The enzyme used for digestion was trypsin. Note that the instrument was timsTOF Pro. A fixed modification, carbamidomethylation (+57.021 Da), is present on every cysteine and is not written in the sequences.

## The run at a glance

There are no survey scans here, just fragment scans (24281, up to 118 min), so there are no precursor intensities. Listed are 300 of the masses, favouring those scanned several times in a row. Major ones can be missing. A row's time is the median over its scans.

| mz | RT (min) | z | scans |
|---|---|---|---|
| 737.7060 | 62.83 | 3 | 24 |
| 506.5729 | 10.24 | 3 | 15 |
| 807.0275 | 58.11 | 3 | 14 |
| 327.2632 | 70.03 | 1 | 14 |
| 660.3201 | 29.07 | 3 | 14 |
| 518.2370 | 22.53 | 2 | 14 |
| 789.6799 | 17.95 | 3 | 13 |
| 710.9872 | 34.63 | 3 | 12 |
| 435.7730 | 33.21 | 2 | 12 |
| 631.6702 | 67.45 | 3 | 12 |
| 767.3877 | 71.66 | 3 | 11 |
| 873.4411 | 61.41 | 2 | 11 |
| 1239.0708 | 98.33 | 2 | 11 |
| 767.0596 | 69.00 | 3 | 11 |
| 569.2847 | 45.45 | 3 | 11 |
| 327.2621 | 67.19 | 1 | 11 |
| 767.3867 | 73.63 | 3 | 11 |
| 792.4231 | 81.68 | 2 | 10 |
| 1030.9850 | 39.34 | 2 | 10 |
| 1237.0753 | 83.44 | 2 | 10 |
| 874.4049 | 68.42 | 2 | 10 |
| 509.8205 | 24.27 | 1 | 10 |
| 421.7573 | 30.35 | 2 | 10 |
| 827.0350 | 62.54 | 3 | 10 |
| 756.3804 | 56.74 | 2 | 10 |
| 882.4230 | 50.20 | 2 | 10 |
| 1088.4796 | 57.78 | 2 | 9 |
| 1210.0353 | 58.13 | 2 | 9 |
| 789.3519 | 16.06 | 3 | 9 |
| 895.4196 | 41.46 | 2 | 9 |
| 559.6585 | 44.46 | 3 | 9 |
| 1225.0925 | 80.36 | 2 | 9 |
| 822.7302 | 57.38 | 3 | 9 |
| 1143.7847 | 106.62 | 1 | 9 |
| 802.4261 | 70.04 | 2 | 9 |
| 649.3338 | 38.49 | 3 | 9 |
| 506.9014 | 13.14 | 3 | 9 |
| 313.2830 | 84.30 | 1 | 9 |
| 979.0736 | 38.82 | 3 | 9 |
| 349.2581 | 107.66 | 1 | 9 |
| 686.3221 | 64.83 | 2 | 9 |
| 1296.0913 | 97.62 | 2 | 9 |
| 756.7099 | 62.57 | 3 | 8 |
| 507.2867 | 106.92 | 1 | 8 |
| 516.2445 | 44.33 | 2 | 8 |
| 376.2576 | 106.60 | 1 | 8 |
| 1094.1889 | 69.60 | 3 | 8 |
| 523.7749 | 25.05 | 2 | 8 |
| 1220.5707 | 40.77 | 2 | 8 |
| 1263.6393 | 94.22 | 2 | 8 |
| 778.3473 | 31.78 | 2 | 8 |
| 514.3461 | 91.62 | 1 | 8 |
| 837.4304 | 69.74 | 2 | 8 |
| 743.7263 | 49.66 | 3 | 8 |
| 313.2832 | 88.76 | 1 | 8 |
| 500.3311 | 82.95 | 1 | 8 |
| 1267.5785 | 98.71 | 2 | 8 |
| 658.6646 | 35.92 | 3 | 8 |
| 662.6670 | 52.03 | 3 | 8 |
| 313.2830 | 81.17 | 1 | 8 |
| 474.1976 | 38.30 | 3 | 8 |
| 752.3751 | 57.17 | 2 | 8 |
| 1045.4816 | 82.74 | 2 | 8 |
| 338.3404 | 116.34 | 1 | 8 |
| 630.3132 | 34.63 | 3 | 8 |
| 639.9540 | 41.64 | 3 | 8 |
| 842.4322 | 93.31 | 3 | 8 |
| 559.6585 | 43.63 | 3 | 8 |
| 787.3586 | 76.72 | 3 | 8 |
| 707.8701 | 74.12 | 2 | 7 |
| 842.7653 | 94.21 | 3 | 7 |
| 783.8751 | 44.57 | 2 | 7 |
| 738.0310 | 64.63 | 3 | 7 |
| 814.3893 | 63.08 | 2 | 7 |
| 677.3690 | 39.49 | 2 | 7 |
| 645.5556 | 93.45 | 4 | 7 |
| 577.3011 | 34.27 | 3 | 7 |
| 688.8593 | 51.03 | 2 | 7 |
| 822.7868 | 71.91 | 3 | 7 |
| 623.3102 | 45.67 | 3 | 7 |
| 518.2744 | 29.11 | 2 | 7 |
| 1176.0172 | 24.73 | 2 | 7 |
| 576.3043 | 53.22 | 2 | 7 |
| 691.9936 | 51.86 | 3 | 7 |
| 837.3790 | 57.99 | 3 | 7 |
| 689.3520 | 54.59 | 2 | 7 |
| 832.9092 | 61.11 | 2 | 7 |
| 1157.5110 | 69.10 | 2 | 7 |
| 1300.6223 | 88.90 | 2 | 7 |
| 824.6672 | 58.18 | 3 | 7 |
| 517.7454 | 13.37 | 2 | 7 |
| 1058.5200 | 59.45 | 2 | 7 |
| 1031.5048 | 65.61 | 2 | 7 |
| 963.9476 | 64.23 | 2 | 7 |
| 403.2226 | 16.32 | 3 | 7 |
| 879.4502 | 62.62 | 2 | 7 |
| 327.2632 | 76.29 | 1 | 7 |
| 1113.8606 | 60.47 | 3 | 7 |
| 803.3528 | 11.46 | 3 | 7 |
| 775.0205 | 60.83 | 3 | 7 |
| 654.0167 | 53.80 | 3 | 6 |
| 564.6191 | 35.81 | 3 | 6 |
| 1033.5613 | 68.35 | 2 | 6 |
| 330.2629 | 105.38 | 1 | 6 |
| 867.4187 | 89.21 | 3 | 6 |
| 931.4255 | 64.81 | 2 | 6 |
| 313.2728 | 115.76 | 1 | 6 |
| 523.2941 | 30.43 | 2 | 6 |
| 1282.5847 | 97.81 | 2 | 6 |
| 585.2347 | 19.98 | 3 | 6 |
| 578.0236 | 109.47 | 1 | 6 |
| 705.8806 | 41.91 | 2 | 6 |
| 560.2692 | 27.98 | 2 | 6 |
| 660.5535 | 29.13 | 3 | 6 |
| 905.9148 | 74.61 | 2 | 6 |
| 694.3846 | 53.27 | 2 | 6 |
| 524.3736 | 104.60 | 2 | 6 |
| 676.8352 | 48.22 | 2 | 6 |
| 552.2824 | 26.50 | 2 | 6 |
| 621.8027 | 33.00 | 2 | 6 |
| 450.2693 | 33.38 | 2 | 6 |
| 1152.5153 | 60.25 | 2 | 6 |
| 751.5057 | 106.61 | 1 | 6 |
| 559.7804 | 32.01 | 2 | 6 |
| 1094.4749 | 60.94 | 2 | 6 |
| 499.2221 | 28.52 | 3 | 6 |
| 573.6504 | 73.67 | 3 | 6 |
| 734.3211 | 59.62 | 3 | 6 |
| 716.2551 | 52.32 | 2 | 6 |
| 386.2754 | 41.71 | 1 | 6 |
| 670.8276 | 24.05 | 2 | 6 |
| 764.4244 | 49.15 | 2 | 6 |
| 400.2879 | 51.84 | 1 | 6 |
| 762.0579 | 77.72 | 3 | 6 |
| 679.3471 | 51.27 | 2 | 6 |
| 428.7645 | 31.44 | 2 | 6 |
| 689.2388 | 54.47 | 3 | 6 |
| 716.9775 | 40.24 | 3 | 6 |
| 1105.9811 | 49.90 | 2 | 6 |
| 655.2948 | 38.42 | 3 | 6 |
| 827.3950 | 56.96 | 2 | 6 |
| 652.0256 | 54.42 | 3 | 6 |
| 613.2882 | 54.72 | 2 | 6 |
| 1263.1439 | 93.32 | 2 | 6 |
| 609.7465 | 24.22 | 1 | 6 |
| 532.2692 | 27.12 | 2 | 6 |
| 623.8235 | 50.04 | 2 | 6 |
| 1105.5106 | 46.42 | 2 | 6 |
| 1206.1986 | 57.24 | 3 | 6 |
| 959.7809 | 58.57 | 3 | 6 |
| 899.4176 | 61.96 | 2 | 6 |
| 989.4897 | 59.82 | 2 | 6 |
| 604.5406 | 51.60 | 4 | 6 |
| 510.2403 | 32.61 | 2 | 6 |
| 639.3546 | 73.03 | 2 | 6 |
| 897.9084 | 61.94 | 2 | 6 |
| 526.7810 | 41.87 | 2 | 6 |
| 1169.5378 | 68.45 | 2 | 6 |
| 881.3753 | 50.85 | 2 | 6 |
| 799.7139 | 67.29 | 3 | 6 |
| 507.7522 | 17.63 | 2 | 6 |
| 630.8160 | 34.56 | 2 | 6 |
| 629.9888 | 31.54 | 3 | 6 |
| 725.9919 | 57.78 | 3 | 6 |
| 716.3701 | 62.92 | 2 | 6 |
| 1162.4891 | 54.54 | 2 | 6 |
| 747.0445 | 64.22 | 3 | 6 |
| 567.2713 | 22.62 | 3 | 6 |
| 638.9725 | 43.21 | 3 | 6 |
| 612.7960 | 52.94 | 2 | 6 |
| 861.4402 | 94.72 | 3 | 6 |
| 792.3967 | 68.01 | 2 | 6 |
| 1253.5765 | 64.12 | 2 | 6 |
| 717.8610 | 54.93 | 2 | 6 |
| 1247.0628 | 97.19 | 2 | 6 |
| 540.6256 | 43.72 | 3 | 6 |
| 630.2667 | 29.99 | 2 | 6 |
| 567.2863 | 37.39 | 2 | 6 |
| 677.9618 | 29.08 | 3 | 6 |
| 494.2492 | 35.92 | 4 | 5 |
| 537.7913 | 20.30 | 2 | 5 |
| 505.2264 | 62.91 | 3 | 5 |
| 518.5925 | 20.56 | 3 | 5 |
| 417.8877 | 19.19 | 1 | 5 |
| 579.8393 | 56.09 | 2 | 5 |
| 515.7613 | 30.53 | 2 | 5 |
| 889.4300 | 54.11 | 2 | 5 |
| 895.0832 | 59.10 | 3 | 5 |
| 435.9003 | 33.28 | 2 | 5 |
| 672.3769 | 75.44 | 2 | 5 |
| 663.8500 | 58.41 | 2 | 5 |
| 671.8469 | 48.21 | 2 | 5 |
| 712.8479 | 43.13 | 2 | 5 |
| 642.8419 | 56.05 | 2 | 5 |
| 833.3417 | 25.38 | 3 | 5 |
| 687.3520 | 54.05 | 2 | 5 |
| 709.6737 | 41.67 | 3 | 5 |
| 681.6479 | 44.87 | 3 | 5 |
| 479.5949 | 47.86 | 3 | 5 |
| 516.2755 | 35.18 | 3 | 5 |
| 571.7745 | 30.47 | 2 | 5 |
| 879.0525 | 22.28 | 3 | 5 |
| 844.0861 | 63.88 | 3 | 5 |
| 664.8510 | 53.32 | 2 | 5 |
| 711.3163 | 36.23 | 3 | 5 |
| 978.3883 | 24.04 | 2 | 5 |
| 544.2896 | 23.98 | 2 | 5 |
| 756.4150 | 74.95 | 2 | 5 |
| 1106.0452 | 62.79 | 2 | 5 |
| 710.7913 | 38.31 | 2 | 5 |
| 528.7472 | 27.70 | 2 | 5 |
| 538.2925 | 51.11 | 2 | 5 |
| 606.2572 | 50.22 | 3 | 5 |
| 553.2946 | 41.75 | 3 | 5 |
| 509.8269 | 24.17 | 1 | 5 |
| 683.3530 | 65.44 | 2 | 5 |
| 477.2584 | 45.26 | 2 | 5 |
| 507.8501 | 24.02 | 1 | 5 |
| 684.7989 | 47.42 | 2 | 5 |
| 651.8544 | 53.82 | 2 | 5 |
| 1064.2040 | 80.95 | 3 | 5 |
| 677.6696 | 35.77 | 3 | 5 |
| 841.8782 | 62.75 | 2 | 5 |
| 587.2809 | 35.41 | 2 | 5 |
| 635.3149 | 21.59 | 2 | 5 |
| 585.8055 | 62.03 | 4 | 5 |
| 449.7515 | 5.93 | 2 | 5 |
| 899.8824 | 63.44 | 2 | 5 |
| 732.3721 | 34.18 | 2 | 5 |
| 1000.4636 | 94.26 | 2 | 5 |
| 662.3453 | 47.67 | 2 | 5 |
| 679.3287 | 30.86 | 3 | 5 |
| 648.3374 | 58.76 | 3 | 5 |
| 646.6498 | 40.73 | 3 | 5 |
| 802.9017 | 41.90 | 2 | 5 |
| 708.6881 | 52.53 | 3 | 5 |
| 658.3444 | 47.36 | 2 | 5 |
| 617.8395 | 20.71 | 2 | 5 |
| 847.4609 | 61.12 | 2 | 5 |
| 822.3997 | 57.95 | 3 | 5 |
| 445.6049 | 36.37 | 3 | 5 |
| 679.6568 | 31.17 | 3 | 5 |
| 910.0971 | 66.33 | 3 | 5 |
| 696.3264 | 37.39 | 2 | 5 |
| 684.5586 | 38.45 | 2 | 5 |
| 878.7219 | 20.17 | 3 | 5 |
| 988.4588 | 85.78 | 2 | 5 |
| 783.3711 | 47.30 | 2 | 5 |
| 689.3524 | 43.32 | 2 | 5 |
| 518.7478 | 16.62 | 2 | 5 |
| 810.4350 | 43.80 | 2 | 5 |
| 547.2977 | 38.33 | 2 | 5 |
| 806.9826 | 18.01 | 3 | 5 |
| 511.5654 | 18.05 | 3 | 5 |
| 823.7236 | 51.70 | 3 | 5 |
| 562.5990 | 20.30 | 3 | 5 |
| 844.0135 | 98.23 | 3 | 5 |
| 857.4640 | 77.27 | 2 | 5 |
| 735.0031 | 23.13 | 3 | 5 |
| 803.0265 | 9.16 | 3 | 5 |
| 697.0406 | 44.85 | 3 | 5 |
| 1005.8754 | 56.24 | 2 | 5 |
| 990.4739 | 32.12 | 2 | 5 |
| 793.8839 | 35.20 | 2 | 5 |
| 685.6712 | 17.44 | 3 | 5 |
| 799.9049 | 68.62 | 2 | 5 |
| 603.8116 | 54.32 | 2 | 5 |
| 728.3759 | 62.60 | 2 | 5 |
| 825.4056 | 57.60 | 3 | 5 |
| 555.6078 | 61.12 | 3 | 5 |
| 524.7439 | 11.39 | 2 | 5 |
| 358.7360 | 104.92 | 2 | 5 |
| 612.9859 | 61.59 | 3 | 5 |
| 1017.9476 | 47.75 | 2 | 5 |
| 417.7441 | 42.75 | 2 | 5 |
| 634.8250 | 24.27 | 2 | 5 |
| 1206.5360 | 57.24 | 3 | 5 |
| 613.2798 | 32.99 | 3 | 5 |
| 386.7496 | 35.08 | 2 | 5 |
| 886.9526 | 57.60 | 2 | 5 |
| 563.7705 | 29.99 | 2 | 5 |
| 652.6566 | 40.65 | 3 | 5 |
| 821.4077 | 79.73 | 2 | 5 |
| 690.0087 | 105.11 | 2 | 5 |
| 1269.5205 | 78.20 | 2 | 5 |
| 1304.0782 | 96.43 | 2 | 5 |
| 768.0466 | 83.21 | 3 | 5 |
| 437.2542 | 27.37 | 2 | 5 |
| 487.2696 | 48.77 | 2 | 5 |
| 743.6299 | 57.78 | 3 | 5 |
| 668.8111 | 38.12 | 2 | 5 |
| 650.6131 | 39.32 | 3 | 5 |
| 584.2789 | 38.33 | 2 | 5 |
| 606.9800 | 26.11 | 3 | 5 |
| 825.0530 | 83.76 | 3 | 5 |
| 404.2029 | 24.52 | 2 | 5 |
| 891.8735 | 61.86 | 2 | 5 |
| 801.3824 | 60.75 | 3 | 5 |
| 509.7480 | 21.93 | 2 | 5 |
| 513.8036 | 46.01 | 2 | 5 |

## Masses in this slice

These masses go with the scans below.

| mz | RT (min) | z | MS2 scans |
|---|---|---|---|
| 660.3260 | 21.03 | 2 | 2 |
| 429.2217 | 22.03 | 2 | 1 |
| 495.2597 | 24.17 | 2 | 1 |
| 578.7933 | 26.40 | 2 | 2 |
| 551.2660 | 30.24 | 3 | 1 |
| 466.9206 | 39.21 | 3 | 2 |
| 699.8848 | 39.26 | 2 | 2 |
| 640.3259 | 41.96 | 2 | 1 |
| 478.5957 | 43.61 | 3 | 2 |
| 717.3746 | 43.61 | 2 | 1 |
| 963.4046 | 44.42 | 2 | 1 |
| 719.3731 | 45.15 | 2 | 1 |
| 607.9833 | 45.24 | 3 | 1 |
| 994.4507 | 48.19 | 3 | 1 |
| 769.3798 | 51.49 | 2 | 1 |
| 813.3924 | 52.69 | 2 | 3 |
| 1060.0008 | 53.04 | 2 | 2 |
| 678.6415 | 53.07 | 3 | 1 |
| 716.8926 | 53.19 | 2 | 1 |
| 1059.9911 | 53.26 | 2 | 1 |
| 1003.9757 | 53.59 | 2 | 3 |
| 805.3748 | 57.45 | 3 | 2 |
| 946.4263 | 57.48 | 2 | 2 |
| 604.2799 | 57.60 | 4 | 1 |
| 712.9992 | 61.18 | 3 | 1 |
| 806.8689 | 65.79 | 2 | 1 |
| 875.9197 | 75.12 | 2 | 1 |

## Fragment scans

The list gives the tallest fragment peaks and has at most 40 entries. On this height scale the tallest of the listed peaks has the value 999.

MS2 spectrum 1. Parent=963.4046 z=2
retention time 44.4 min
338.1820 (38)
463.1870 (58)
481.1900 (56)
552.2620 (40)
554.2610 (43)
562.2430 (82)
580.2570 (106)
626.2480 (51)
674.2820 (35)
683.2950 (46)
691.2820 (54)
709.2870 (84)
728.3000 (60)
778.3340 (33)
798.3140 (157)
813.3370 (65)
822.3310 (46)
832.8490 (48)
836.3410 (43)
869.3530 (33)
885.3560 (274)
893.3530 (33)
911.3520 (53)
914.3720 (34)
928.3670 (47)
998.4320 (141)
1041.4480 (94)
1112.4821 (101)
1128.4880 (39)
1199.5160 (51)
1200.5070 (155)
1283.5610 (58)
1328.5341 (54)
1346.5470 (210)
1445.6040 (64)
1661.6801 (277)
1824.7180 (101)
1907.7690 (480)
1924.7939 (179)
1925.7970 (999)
Matches: {"TYTDVM[Oxidation]SNLSDETDYR": "99%"}
Fragment matches: y(2) at 338.1820; b(4)-H2O at 463.1870; b(4) at 481.1900; a(5) at 552.2620; y(4) at 554.2610; b(5)-H2O at 562.2430; b(5) at 580.2570; y(5) at 683.2950; b(6)-H2O at 709.2870; y(6) at 798.3140; y(14)-H2O(2+) at 822.3310; y(7) at 885.3560; b(8)-NH3 at 911.3520; b(8) at 928.3670; y(8) at 998.4320; b(9) at 1041.4480; y(9) at 1112.4821; b(10) at 1128.4880; y(10) at 1199.5160; y(11)-H2O at 1328.5341; y(11) at 1346.5470; y(12) at 1445.6040; y(14) at 1661.6801; y(15) at 1824.7180; precursor at 1925.7970

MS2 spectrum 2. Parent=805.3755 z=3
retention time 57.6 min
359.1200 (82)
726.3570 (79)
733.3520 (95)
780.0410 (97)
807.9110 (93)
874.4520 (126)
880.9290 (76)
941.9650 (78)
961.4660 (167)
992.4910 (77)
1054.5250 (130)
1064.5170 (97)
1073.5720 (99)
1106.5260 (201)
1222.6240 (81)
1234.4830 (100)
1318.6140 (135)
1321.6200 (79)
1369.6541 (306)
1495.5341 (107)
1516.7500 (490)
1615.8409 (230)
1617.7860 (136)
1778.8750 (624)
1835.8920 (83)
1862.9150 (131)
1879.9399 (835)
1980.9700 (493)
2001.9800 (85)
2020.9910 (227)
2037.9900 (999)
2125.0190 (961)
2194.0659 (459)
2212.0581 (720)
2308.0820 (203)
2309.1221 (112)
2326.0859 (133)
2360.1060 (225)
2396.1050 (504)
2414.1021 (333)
Matches: {"SDSSGTTYVFTGHLSEINSHFK": "90%"}
Fragment matches: b(4)-H2O at 359.1200; y(15)-H2O(2+) at 880.9290; y(8) at 961.4660; y(20)(2+) at 1106.5260; y(13) at 1516.7500; y(15) at 1778.8750; y(16)-NH3 at 1862.9150; y(16) at 1879.9399; y(17) at 1980.9700; y(18)-NH3 at 2020.9910; y(18) at 2037.9900; y(19) at 2125.0190; y(20)-H2O at 2194.0659; y(20) at 2212.0581; precursor at 2414.1021

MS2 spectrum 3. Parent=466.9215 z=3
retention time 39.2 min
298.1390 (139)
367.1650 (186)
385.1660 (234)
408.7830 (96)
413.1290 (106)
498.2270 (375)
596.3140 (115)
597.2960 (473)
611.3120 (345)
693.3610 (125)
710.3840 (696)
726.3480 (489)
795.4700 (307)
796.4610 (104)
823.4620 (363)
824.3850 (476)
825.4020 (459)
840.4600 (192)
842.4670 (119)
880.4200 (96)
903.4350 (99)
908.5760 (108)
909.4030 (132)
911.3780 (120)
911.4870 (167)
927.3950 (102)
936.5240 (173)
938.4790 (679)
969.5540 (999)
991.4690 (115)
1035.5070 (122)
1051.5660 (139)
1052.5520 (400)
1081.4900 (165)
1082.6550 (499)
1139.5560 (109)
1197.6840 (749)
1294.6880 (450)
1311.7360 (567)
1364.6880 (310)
Matches: {"SNDIPREDVLIK": "90%"}
Fragment matches: int. PRED at 498.2270; int. PREDV at 597.2960; int. PREDVL at 710.3840; b(8)-H2O at 909.4030; y(8) at 969.5540; y(9) at 1082.6550; b(10) at 1139.5560; y(10) at 1197.6840; y(11)-NH3 at 1294.6880; y(11) at 1311.7360

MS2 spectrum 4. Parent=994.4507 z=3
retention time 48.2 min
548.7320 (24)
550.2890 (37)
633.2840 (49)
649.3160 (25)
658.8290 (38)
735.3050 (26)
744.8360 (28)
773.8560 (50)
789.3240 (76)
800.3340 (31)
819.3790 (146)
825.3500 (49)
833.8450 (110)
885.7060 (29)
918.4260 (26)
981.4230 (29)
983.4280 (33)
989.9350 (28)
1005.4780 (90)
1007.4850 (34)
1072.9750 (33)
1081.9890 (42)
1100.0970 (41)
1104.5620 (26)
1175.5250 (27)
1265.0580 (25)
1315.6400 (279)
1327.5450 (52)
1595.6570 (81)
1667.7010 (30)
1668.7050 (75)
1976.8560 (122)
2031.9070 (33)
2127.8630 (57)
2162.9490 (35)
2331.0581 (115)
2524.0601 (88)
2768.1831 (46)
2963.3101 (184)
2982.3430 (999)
Matches: {"TLLEGEESRM[Oxidation]SGECAPNVSVSVSTSHTT": "90%"}
Fragment matches: y(6) at 633.2840; y(13)-H2O(2+) at 649.3160; y(15)(2+) at 773.8560; b(14)-H2O(2+) at 789.3240; y(8) at 819.3790; b(15)(2+) at 833.8450; y(10) at 1005.4780; b(20)-H2O(2+) at 1072.9750; b(20)(2+) at 1081.9890; y(13) at 1315.6400; y(25)(2+) at 1327.5450; b(14) at 1595.6570; b(18) at 1976.8560; b(20) at 2162.9490; b(22)-H2O at 2331.0581

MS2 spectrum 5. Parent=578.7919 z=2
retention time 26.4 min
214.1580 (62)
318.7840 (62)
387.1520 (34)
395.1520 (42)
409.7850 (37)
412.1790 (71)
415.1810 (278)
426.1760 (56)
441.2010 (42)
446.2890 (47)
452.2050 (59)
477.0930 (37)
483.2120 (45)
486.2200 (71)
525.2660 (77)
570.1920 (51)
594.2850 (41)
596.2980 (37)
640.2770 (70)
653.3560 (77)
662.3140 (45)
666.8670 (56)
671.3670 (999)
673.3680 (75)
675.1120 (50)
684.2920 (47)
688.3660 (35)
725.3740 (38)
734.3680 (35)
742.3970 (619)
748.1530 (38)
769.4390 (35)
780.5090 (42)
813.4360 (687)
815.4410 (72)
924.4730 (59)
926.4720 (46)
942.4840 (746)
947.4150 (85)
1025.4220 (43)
Matches: {"DVEAAPEGQLK": "90%"}
Fragment matches: int. PEGQ at 412.1790; b(4) at 415.1810; b(5) at 486.2200; int. PEGQL at 525.2660; y(6)-H2O at 653.3560; y(6) at 671.3670; y(7)-NH3 at 725.3740; y(7) at 742.3970; y(8) at 813.4360; y(9)-H2O at 924.4730; y(9) at 942.4840

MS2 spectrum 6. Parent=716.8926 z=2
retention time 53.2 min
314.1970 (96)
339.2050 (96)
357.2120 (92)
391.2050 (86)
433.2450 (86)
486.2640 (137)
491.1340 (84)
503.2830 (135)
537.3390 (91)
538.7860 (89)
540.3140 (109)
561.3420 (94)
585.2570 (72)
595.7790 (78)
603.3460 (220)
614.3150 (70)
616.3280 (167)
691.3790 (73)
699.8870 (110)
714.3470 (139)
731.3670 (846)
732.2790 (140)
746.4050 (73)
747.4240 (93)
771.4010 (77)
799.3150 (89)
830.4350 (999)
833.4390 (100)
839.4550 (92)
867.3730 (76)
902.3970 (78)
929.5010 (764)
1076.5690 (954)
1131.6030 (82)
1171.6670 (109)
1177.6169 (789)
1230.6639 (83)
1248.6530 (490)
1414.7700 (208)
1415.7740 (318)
Matches: {"AIATFVVNNENLK": "99%"}
Fragment matches: b(4)-H2O at 339.2050; b(4) at 357.2120; int. IATF at 433.2450; b(5)-H2O at 486.2640; y(4) at 503.2830; y(9)(2+) at 538.7860; b(6) at 603.3460; y(6) at 731.3670; y(7) at 830.4350; y(8) at 929.5010; y(9) at 1076.5690; y(10) at 1177.6169; y(11) at 1248.6530

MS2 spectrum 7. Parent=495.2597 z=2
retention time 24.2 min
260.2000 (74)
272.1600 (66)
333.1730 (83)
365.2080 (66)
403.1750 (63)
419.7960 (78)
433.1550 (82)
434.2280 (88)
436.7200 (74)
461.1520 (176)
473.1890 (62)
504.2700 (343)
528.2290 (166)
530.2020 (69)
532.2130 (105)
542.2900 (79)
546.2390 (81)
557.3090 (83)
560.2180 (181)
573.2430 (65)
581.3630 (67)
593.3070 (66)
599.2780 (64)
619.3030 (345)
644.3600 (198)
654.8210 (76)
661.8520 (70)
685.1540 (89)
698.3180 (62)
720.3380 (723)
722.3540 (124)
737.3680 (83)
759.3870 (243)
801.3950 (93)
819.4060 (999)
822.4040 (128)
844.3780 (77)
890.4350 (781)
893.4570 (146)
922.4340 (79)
Matches: {"VAVTDDEIK": "99%"}
Fragment matches: y(2) at 260.2000; int. AVT at 272.1600; y(8)-H2O(2+) at 436.7200; int. TDDE at 461.1520; int. DDEI at 473.1890; y(4) at 504.2700; y(5) at 619.3030; y(6) at 720.3380; y(7)-H2O at 801.3950; y(7) at 819.4060; y(8) at 890.4350

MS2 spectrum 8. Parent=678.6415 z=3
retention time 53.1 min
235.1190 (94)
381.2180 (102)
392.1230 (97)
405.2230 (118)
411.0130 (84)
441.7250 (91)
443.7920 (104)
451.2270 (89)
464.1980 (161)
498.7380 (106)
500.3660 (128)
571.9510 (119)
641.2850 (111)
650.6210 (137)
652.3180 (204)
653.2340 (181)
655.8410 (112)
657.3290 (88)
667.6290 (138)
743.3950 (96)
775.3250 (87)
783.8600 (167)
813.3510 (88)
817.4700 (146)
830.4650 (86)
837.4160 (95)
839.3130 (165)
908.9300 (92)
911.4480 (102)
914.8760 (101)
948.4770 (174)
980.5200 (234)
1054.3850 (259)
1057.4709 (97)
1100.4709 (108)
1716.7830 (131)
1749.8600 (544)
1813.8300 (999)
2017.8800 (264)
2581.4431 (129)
Matches: unassigned

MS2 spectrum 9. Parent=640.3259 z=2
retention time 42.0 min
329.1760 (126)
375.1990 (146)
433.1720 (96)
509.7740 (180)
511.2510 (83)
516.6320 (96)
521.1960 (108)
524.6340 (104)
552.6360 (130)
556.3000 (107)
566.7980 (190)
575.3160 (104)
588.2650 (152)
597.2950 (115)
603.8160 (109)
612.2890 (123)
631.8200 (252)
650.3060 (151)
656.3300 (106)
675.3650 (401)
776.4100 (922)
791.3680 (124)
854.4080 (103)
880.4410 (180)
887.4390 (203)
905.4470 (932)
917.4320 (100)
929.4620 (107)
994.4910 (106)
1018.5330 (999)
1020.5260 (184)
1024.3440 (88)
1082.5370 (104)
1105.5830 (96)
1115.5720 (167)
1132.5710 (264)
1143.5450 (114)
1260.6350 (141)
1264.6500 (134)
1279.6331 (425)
Matches: {"FNLETTQEGIK": "99%"}
Fragment matches: y(6)-H2O(2+) at 329.1760; b(3) at 375.1990; y(9)(2+) at 509.7740; y(5)-H2O at 556.3000; y(10)(2+) at 566.7980; b(5)-NH3 at 588.2650; precursor-NH3(2+) at 631.8200; y(6) at 675.3650; y(7) at 776.4100; y(8)-H2O at 887.4390; y(8) at 905.4470; y(9) at 1018.5330; y(10)-NH3 at 1115.5720; y(10) at 1132.5710

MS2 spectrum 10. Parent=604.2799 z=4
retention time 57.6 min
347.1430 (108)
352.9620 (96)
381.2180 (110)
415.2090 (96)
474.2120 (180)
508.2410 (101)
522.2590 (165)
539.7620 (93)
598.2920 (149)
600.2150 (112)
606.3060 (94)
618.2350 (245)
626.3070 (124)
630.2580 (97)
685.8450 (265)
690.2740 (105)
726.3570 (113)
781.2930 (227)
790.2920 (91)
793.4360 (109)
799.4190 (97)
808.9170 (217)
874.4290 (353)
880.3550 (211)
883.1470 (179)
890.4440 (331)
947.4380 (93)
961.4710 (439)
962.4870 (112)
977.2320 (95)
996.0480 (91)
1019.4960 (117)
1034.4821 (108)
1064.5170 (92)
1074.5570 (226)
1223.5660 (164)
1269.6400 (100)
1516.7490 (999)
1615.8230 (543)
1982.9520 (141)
Matches: {"SDSSGTTYVFTGHLSEINSHFK": "90%"}
Fragment matches: y(10)(2+) at 606.3060; b(7)-H2O at 618.2350; y(11)-NH3(2+) at 626.3070; b(8)-H2O at 781.2930; y(14)-H2O(2+) at 799.4190; y(7) at 874.4290; b(9)-H2O at 880.3550; y(8) at 961.4710; y(18)(2+) at 1019.4960; y(9) at 1074.5570; y(13) at 1516.7490; y(14) at 1615.8230

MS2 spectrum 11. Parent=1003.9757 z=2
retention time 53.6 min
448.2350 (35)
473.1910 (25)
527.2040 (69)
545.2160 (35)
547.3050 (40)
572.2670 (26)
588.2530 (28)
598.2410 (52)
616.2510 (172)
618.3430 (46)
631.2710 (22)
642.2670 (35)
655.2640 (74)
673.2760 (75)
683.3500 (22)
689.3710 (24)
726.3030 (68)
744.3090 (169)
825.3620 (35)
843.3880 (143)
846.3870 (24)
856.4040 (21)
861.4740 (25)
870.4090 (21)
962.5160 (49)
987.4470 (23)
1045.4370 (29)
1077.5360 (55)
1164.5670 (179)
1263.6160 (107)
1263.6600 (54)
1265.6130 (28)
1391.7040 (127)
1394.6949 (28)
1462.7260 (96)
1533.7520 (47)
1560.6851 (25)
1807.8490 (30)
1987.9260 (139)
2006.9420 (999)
Matches: {"EAASDAAGAVSDTTAAAVEATK": "75%"}
Fragment matches: y(4) at 448.2350; b(6)-H2O at 527.2040; b(6) at 545.2160; y(5) at 547.3050; b(7)-H2O at 598.2410; b(7) at 616.2510; y(6) at 618.3430; b(8)-H2O at 655.2640; b(8) at 673.2760; y(7) at 689.3710; b(9)-H2O at 726.3030; b(9) at 744.3090; b(10)-H2O at 825.3620; b(10) at 843.3880; y(9) at 861.4740; y(10) at 962.5160; b(12) at 1045.4370; y(11) at 1077.5360; y(12) at 1164.5670; y(13) at 1263.6600; y(15) at 1391.7040; y(16) at 1462.7260; y(17) at 1533.7520; precursor at 2006.9420

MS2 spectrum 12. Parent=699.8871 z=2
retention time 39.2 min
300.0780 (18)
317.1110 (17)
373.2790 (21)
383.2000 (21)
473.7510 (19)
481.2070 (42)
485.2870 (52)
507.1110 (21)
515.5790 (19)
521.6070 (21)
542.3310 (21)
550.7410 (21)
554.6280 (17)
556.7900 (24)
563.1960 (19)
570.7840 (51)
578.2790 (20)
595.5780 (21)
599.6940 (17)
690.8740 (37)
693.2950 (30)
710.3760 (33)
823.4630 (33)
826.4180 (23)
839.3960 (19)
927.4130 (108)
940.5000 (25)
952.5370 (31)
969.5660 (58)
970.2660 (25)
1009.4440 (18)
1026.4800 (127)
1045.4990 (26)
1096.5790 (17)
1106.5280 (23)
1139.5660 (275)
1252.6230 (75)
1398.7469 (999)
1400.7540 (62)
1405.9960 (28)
Matches: {"SNDIPREDVLIK": "90%"}
Fragment matches: b(3)-NH3 at 300.0780; b(3) at 317.1110; y(3) at 373.2790; int. PRE at 383.2000; y(8)(2+) at 485.2870; precursor-H2O(2+) at 690.8740; int. PREDVL at 710.3760; b(8) at 927.4130; y(8)-NH3 at 952.5370; y(8) at 969.5660; b(9)-NH3 at 1009.4440; b(9) at 1026.4800; b(10) at 1139.5660; precursor at 1398.7469

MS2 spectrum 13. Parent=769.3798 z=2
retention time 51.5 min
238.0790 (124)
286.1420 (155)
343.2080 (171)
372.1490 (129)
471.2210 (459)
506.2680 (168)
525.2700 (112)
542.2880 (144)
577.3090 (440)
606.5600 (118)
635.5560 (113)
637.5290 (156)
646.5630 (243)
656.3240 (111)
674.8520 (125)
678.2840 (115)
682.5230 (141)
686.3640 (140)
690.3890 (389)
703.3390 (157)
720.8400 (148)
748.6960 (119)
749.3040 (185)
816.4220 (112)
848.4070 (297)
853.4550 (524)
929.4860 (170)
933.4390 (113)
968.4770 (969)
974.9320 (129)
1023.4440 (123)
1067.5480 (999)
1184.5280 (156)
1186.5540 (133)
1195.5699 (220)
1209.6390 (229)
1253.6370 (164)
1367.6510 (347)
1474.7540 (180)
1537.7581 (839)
Matches: {"VADGQVDYIAYAPR": "99%"}
Fragment matches: b(3) at 286.1420; y(3) at 343.2080; int. ADGQ at 372.1490; b(5) at 471.2210; y(4) at 506.2680; y(9)-H2O(2+) at 525.2700; y(5) at 577.3090; y(6) at 690.3890; y(7) at 853.4550; y(8) at 968.4770; y(9) at 1067.5480; b(11) at 1195.5699; y(12) at 1367.6510; precursor at 1537.7581

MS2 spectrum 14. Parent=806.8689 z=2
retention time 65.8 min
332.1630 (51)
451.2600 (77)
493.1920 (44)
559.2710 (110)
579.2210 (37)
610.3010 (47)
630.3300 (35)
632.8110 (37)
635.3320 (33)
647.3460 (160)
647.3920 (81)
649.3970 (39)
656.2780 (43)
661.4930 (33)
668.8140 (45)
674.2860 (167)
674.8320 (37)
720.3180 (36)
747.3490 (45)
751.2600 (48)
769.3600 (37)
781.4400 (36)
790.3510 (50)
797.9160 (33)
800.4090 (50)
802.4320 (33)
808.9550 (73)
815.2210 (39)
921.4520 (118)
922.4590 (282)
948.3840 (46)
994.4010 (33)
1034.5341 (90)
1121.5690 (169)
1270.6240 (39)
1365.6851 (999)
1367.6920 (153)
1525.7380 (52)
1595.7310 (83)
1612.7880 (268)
Matches: {"SCPFSLNCPVYIR": "90%"}
Fragment matches: y(3) at 451.2600; b(5) at 579.2210; y(5) at 647.3920; b(6)-H2O at 674.2860; y(11)-NH3(2+) at 674.8320; y(7) at 921.4520; y(8) at 1034.5341; y(9) at 1121.5690; y(11) at 1365.6851; y(12) at 1525.7380

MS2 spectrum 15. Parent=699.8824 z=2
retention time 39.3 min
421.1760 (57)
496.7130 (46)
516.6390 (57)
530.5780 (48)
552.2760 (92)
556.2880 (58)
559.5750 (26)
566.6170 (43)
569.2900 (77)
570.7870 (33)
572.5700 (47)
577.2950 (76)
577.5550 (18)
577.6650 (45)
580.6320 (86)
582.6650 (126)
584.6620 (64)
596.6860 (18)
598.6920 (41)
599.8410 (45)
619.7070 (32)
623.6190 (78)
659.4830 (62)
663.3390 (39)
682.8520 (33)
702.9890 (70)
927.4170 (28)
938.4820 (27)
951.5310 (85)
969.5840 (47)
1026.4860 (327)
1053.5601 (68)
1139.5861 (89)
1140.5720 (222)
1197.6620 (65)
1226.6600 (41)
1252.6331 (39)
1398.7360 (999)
The same precursor as scan 12 and at about the same time. Shared peaks include that scan's b(8), b(9), b(10) and y(8).
Matches: {"SNDIPREDVLIK": "98%"}
Fragment matches: b(8) at 927.4170; y(8) at 969.5840; b(9) at 1026.4860; b(10) at 1139.5861; y(10) at 1197.6620; b(11) at 1252.6331

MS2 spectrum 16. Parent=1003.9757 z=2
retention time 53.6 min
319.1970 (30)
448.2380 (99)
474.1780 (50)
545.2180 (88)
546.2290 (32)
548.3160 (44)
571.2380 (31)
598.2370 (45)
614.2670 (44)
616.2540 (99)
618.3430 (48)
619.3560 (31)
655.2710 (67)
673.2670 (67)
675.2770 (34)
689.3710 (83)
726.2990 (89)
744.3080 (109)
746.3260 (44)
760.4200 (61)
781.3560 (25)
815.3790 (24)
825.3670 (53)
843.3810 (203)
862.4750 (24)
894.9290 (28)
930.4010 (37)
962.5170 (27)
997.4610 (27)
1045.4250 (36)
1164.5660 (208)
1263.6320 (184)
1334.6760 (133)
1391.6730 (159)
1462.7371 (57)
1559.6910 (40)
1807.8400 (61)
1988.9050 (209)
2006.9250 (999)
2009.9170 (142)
Matches: {"EAASDAAGAVSDTTAAAVEATK": "75%"}
Fragment matches: y(3) at 319.1970; y(4) at 448.2380; b(5) at 474.1780; b(6) at 545.2180; b(7)-H2O at 598.2370; b(7) at 616.2540; y(6) at 618.3430; b(8)-H2O at 655.2710; b(8) at 673.2670; y(7) at 689.3710; b(9)-H2O at 726.2990; b(9) at 744.3080; y(8) at 760.4200; b(10)-H2O at 825.3670; b(10) at 843.3810; y(20)-H2O(2+) at 894.9290; b(11) at 930.4010; y(10) at 962.5170; b(12) at 1045.4250; y(12) at 1164.5660; y(13) at 1263.6320; y(14) at 1334.6760; y(15) at 1391.6730; y(16) at 1462.7371; b(18) at 1559.6910

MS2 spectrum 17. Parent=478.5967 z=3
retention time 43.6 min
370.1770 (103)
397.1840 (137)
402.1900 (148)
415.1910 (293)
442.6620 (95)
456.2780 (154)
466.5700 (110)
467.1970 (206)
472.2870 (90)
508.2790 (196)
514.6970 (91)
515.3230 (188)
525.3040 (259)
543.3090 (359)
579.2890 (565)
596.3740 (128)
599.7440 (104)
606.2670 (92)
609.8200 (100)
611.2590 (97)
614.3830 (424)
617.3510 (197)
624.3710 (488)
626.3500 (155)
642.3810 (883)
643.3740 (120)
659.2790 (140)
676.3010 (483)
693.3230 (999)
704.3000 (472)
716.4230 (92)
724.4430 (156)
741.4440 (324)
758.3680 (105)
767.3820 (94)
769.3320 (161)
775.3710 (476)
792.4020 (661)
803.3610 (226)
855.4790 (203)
Matches: {"KLVDSVVNFQER": "90%"}
Fragment matches: y(3)-NH3 at 415.1910; b(4) at 456.2780; b(5)-H2O at 525.3040; b(5) at 543.3090; y(4) at 579.2890; a(6) at 614.3830; b(6)-H2O at 624.3710; b(6) at 642.3810; y(5)-NH3 at 676.3010; y(5) at 693.3230; b(7) at 741.4440; y(6)-NH3 at 775.3710; y(6) at 792.4020; b(8) at 855.4790

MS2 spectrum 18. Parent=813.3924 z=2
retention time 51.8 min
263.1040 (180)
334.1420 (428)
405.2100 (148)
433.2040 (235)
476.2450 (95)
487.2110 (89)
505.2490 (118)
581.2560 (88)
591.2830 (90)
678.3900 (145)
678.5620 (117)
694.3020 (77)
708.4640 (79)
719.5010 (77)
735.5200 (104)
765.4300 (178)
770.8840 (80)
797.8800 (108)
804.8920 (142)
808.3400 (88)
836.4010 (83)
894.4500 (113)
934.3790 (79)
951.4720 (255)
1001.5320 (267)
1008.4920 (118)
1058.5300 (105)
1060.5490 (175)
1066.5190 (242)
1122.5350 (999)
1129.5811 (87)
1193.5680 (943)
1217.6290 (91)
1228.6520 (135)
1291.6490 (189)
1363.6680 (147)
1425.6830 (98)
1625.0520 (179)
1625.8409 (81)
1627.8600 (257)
Matches: {"DFAVAGGGGESAM[Oxidation]TVLK": "99%"}
Fragment matches: b(2) at 263.1040; b(3) at 334.1420; a(4) at 405.2100; b(4) at 433.2040; y(9)(2+) at 476.2450; y(6) at 678.3900; y(7) at 765.4300; precursor-NH3(2+) at 804.8920; y(8) at 894.4500; y(9) at 951.4720; y(10) at 1008.4920; y(12) at 1122.5350; y(13)-CH4SO at 1129.5811; y(13) at 1193.5680; y(15) at 1363.6680

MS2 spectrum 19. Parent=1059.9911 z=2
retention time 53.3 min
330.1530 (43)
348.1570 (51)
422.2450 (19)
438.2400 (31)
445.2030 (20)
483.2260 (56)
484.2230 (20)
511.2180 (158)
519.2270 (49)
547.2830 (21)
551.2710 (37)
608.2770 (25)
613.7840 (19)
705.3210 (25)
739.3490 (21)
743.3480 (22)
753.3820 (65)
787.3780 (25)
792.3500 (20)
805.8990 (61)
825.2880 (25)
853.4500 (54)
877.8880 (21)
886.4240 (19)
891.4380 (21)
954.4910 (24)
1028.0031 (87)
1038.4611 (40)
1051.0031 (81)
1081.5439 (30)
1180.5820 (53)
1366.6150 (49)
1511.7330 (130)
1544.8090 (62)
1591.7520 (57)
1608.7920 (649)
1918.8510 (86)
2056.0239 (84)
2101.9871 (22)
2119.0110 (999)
Matches: {"VTM[Oxidation]YPPSM[Oxidation]VQTVTTEGFAK": "90%"}
Fragment matches: b(3)-H2O at 330.1530; b(3) at 348.1570; y(4) at 422.2450; int. YPPS at 445.2030; a(4) at 483.2260; b(4) at 511.2180; y(5) at 551.2710; b(5) at 608.2770; b(6) at 705.3210; y(7) at 753.3820; b(7) at 792.3500; y(16)(2+) at 886.4240; precursor-CH4SO(2+) at 1028.0031; b(9) at 1038.4611; precursor-H2O(2+) at 1051.0031; y(10) at 1081.5439; b(12) at 1366.6150; y(14) at 1511.7330; y(15)-NH3 at 1591.7520; y(15) at 1608.7920; y(17) at 1918.8510; precursor at 2119.0110

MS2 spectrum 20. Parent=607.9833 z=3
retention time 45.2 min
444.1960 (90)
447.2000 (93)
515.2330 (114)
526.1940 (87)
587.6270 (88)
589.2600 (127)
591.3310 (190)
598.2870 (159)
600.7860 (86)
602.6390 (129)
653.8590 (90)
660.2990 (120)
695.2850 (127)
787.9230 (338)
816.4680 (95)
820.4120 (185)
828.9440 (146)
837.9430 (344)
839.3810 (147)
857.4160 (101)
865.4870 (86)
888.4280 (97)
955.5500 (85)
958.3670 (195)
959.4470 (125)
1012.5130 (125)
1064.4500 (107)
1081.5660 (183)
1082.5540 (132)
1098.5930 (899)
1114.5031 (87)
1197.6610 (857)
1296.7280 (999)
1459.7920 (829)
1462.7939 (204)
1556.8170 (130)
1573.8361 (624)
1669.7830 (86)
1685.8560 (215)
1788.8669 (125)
Matches: {"M[Oxidation]TNYVVPAGIRVGDASR": "90%"}
Fragment matches: b(4) at 526.1940; y(16)-H2O(2+) at 828.9440; y(16)(2+) at 837.9430; y(11)-NH3 at 1081.5660; y(11) at 1098.5930; y(12) at 1197.6610; y(13) at 1296.7280; y(14) at 1459.7920; y(15)-NH3 at 1556.8170; y(15) at 1573.8361

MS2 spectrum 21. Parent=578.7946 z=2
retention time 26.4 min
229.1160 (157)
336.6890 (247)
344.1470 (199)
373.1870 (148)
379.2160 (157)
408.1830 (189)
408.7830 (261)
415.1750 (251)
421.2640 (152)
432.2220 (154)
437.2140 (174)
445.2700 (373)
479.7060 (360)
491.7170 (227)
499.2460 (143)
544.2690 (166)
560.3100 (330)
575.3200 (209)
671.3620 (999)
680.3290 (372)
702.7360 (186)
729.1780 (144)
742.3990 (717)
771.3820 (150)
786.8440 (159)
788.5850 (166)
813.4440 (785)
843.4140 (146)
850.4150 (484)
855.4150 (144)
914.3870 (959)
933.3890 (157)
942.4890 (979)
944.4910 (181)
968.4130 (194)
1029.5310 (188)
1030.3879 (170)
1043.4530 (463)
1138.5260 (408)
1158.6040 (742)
The same precursor as scan 5 and at about the same time. Recurring here: scan 5's b(4), y(6), y(7), y(8) and y(9).
Matches: {"DVEAAPEGQLK": "99%"}
Fragment matches: b(3) at 344.1470; b(4) at 415.1750; y(4) at 445.2700; y(6) at 671.3620; y(7) at 742.3990; y(8) at 813.4440; y(9) at 942.4890

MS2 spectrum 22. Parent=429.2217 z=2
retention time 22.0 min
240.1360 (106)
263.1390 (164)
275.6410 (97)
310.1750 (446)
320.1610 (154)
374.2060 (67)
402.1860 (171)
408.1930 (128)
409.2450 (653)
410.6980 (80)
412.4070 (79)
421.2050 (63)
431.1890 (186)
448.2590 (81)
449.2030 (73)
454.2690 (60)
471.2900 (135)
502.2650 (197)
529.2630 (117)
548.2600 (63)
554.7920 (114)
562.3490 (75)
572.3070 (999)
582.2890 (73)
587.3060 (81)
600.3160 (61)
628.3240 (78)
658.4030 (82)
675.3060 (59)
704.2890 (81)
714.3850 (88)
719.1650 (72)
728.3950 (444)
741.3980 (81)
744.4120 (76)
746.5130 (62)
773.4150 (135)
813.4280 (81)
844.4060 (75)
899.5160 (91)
Matches: {"EGVYVYK": "95%"}
Fragment matches: int. VY at 263.1390; y(2) at 310.1750; int. GVY at 320.1610; y(3) at 409.2450; a(4) at 421.2050; b(4)-H2O at 431.1890; b(4) at 449.2030; y(4) at 572.3070; y(6) at 728.3950

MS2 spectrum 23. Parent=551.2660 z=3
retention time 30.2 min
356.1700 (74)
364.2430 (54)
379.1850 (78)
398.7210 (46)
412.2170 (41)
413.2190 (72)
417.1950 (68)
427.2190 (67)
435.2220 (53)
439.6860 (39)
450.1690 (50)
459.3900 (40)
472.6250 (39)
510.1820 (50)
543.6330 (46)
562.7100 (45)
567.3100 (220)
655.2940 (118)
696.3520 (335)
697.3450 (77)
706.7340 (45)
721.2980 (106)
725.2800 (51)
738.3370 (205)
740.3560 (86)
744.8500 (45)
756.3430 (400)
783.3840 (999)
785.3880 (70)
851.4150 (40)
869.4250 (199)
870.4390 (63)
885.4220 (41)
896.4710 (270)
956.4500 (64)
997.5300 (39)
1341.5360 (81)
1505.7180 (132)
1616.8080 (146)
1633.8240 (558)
Matches: {"KPDEQGTLSESYGLK": "90%"}
Fragment matches: int. LSES at 417.1950; b(8)(2+) at 435.2220; y(5) at 567.3100; b(6) at 655.2940; y(6) at 696.3520; b(7)-H2O at 738.3370; b(14)-NH3(2+) at 744.8500; b(7) at 756.3430; y(7) at 783.3840; b(8)-H2O at 851.4150; b(8) at 869.4250; y(8) at 896.4710; b(9) at 956.4500; y(9) at 997.5300; b(14) at 1505.7180

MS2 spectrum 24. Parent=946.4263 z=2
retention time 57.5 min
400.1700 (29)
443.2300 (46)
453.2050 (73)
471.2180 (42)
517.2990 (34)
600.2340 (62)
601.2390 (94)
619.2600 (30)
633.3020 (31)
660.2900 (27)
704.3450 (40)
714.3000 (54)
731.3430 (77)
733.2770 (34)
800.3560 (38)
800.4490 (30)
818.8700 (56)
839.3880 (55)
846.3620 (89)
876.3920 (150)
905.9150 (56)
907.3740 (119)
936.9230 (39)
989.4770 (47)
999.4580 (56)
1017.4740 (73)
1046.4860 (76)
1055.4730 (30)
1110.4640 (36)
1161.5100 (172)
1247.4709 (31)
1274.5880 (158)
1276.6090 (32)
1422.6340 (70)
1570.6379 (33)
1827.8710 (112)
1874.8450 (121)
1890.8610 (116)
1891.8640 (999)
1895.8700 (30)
Matches: {"YGIAYYGDREADASGQR": "65%"}
Fragment matches: y(6) at 633.3020; y(7) at 704.3450; b(6) at 731.3430; y(9) at 989.4770; y(11) at 1161.5100; precursor at 1891.8640

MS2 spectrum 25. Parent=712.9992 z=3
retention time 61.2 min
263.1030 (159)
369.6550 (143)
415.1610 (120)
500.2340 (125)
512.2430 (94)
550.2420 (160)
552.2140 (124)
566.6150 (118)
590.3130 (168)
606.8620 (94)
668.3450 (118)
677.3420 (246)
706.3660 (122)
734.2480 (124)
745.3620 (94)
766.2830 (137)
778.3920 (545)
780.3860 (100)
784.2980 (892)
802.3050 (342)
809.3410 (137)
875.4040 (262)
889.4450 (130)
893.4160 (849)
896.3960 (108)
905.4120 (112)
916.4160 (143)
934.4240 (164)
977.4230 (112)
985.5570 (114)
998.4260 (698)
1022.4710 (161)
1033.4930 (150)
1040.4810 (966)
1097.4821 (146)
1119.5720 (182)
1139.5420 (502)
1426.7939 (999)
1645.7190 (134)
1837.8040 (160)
Matches: {"M[Oxidation]LGM[Oxidation]SYSPVVFDTSDQTVK": "90%"}
Fragment matches: int. FD at 263.1030; y(9)-NH3(2+) at 512.2430; b(5) at 552.2140; y(5) at 590.3130; y(12)(2+) at 668.3450; y(6) at 677.3420; y(7) at 778.3920; b(7)-H2O at 784.2980; b(7) at 802.3050; y(8)-H2O at 875.4040; y(8) at 893.4160; b(9)-CH4SO at 934.4240; b(9) at 998.4260; y(9)-H2O at 1022.4710; b(10)-CH4SO at 1033.4930; y(9) at 1040.4810; b(10) at 1097.4821; y(10) at 1139.5420

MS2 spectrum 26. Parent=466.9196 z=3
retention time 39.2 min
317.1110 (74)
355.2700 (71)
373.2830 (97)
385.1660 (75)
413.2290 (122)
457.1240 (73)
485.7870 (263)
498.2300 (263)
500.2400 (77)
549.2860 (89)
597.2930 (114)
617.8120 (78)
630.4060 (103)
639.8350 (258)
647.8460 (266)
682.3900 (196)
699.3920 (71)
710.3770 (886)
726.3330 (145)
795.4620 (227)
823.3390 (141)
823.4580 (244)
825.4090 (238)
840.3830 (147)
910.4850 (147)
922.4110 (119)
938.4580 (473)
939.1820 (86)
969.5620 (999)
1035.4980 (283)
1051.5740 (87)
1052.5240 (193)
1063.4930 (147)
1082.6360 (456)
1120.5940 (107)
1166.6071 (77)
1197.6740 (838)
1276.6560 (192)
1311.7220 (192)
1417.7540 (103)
Same precursor as scan 3 and at about the same time. The peaks in common include that scan's y(8), y(9), y(10) and y(11).
Matches: {"SNDIPREDVLIK": "90%"}
Fragment matches: b(3) at 317.1110; y(3)-H2O at 355.2700; y(3) at 373.2830; int. PRED at 498.2300; int. REDV at 500.2400; int. PREDV at 597.2930; b(11)-H2O(2+) at 617.8120; y(11)-NH3(2+) at 647.8460; y(6)-NH3 at 699.3920; int. PREDVL at 710.3770; y(8) at 969.5620; y(9) at 1082.6360; y(10) at 1197.6740; y(11) at 1311.7220

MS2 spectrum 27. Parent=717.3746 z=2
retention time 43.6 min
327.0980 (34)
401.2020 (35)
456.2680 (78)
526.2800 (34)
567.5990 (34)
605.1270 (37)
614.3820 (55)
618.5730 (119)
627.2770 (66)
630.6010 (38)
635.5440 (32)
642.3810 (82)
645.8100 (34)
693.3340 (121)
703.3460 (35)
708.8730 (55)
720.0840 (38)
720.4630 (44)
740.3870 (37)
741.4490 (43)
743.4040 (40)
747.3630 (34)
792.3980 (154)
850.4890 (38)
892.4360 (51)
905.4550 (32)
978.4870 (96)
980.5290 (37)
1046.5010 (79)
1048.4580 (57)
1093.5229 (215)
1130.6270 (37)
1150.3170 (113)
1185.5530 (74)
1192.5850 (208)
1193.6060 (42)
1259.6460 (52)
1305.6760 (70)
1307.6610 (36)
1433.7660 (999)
Same neutral mass as scan 17, at another charge and at about the same time. Shared peaks include that scan's b(6), b(7), y(5) and y(6).
Matches: {"KLVDSVVNFQER": "90%"}
Fragment matches: int. VDSV at 401.2020; b(5)-NH3 at 526.2800; a(6) at 614.3820; b(6) at 642.3810; y(5) at 693.3340; precursor-NH3(2+) at 708.8730; b(7) at 741.4490; y(6) at 792.3980; y(8) at 978.4870; y(9) at 1093.5229; b(10) at 1130.6270; y(10) at 1192.5850; b(11) at 1259.6460; y(11) at 1305.6760; precursor at 1433.7660

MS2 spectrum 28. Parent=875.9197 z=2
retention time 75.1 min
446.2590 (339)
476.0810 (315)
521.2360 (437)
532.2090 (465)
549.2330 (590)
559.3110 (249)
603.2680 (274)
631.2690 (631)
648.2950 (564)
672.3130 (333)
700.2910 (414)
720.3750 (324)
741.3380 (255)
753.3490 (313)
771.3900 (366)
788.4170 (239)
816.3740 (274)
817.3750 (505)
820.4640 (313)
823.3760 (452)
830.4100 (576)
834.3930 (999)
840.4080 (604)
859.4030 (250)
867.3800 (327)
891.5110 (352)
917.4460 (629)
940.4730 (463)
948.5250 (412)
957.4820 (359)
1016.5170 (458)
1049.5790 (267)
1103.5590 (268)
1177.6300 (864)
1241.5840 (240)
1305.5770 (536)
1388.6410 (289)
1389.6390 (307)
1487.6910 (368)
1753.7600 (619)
Matches: {"GYDNVVSVEDNLTVVQ": "90%"}
Fragment matches: y(4) at 446.2590; a(5) at 521.2360; b(5)-NH3 at 532.2090; b(5) at 549.2330; b(6)-NH3 at 631.2690; b(6) at 648.2950; y(7)-NH3 at 771.3900; y(7) at 788.4170; b(8)-H2O at 816.3740; b(8)-NH3 at 817.3750; b(8) at 834.3930; y(8) at 917.4460; y(9) at 1016.5170; y(10) at 1103.5590; b(12) at 1305.5770; b(13)-H2O at 1388.6410; b(13)-NH3 at 1389.6390; b(14)-H2O at 1487.6910

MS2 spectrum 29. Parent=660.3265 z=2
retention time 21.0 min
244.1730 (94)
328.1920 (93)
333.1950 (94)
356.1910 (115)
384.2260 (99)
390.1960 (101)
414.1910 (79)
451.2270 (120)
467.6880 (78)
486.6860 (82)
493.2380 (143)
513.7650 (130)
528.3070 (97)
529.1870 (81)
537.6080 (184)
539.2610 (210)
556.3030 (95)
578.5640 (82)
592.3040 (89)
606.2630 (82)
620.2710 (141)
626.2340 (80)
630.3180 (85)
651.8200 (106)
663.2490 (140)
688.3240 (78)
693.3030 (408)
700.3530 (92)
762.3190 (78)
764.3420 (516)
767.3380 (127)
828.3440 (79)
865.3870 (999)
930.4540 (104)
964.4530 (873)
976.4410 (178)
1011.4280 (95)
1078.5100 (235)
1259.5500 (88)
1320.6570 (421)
Matches: {"ANGLVTASTDADGK": "90%"}
Fragment matches: b(4) at 356.1910; y(4) at 390.1960; b(6) at 556.3030; y(6) at 606.2630; y(7) at 693.3030; y(8) at 764.3420; y(9) at 865.3870; b(10) at 930.4540; y(10) at 964.4530

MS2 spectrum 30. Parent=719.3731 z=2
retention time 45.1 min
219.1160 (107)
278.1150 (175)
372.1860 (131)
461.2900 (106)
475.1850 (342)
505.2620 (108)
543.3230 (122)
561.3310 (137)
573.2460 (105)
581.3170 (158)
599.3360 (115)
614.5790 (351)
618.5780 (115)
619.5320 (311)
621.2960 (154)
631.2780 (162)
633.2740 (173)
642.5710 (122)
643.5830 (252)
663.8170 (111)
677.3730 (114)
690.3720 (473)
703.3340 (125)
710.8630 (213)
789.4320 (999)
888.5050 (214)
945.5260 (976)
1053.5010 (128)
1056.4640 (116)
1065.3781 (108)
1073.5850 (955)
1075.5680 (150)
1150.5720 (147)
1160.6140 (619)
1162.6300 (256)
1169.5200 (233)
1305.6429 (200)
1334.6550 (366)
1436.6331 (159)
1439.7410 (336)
Matches: {"NYSQGVVETLATR": "99%"}
Fragment matches: int. SQGV at 372.1860; b(4)-H2O at 475.1850; y(5)-H2O at 543.3230; y(5) at 561.3310; b(6)-H2O at 631.2780; y(6) at 690.3720; y(7) at 789.4320; y(8) at 888.5050; y(9) at 945.5260; y(10) at 1073.5850; y(11) at 1160.6140

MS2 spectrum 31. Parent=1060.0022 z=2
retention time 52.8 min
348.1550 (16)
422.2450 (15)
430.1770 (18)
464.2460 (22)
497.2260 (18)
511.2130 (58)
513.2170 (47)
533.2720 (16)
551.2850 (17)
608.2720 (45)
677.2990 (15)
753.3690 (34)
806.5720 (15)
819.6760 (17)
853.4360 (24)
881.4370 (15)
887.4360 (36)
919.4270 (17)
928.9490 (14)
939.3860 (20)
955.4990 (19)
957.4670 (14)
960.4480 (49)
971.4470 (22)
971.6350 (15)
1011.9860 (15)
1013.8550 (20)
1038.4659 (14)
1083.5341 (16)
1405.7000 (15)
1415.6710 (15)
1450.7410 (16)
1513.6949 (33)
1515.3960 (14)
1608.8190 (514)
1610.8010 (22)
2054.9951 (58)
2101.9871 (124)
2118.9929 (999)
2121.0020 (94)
Same precursor as scan 19 and at about the same time. Recurring here: that scan's b(3), b(4), b(5), b(9), y(4), y(5), y(7) and y(15).
Matches: {"VTM[Oxidation]YPPSM[Oxidation]VQTVTTEGFAK": "90%"}
Fragment matches: b(3) at 348.1550; y(4) at 422.2450; b(4) at 511.2130; y(5)-H2O at 533.2720; y(5) at 551.2850; b(5) at 608.2720; y(7) at 753.3690; b(8) at 939.3860; b(9) at 1038.4659; y(15) at 1608.8190; precursor at 2118.9929

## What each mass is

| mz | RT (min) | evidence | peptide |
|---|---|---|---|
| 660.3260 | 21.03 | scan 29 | ANGLVTASTDADGK |
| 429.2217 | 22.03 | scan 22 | EGVYVYK |
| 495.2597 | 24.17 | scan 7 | VAVTDDEIK |
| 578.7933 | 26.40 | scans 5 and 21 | DVEAAPEGQLK |
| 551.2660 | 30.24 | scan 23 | KPDEQGTLSESYGLK |
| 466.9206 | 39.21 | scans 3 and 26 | SNDIPREDVLIK |
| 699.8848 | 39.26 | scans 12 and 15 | SNDIPREDVLIK |
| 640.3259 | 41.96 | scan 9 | FNLETTQEGIK |
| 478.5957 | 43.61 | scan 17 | KLVDSVVNFQER |
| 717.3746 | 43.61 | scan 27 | KLVDSVVNFQER |
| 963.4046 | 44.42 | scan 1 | TYTDVM[Oxidation]SNLSDETDYR |
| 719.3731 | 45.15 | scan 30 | NYSQGVVETLATR |
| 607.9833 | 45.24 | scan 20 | M[Oxidation]TNYVVPAGIRVGDASR |
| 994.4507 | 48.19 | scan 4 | TLLEGEESRM[Oxidation]SGECAPNVSVSVSTSHTT |
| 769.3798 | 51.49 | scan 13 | VADGQVDYIAYAPR |
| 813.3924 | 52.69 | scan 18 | DFAVAGGGGESAM[Oxidation]TVLK |
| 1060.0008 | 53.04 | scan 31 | VTM[Oxidation]YPPSM[Oxidation]VQTVTTEGFAK |
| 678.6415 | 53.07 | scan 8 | unassigned |
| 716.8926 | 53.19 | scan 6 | AIATFVVNNENLK |
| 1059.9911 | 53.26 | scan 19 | VTM[Oxidation]YPPSM[Oxidation]VQTVTTEGFAK |
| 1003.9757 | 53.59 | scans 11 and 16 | EAASDAAGAVSDTTAAAVEATK (uncertain) |
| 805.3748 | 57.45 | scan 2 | SDSSGTTYVFTGHLSEINSHFK |
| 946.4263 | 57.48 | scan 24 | YGIAYYGDREADASGQR (uncertain) |
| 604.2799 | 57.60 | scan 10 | SDSSGTTYVFTGHLSEINSHFK |
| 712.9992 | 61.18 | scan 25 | M[Oxidation]LGM[Oxidation]SYSPVVFDTSDQTVK |
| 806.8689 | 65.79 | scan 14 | SCPFSLNCPVYIR |
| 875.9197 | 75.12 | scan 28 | GYDNVVSVEDNLTVVQ |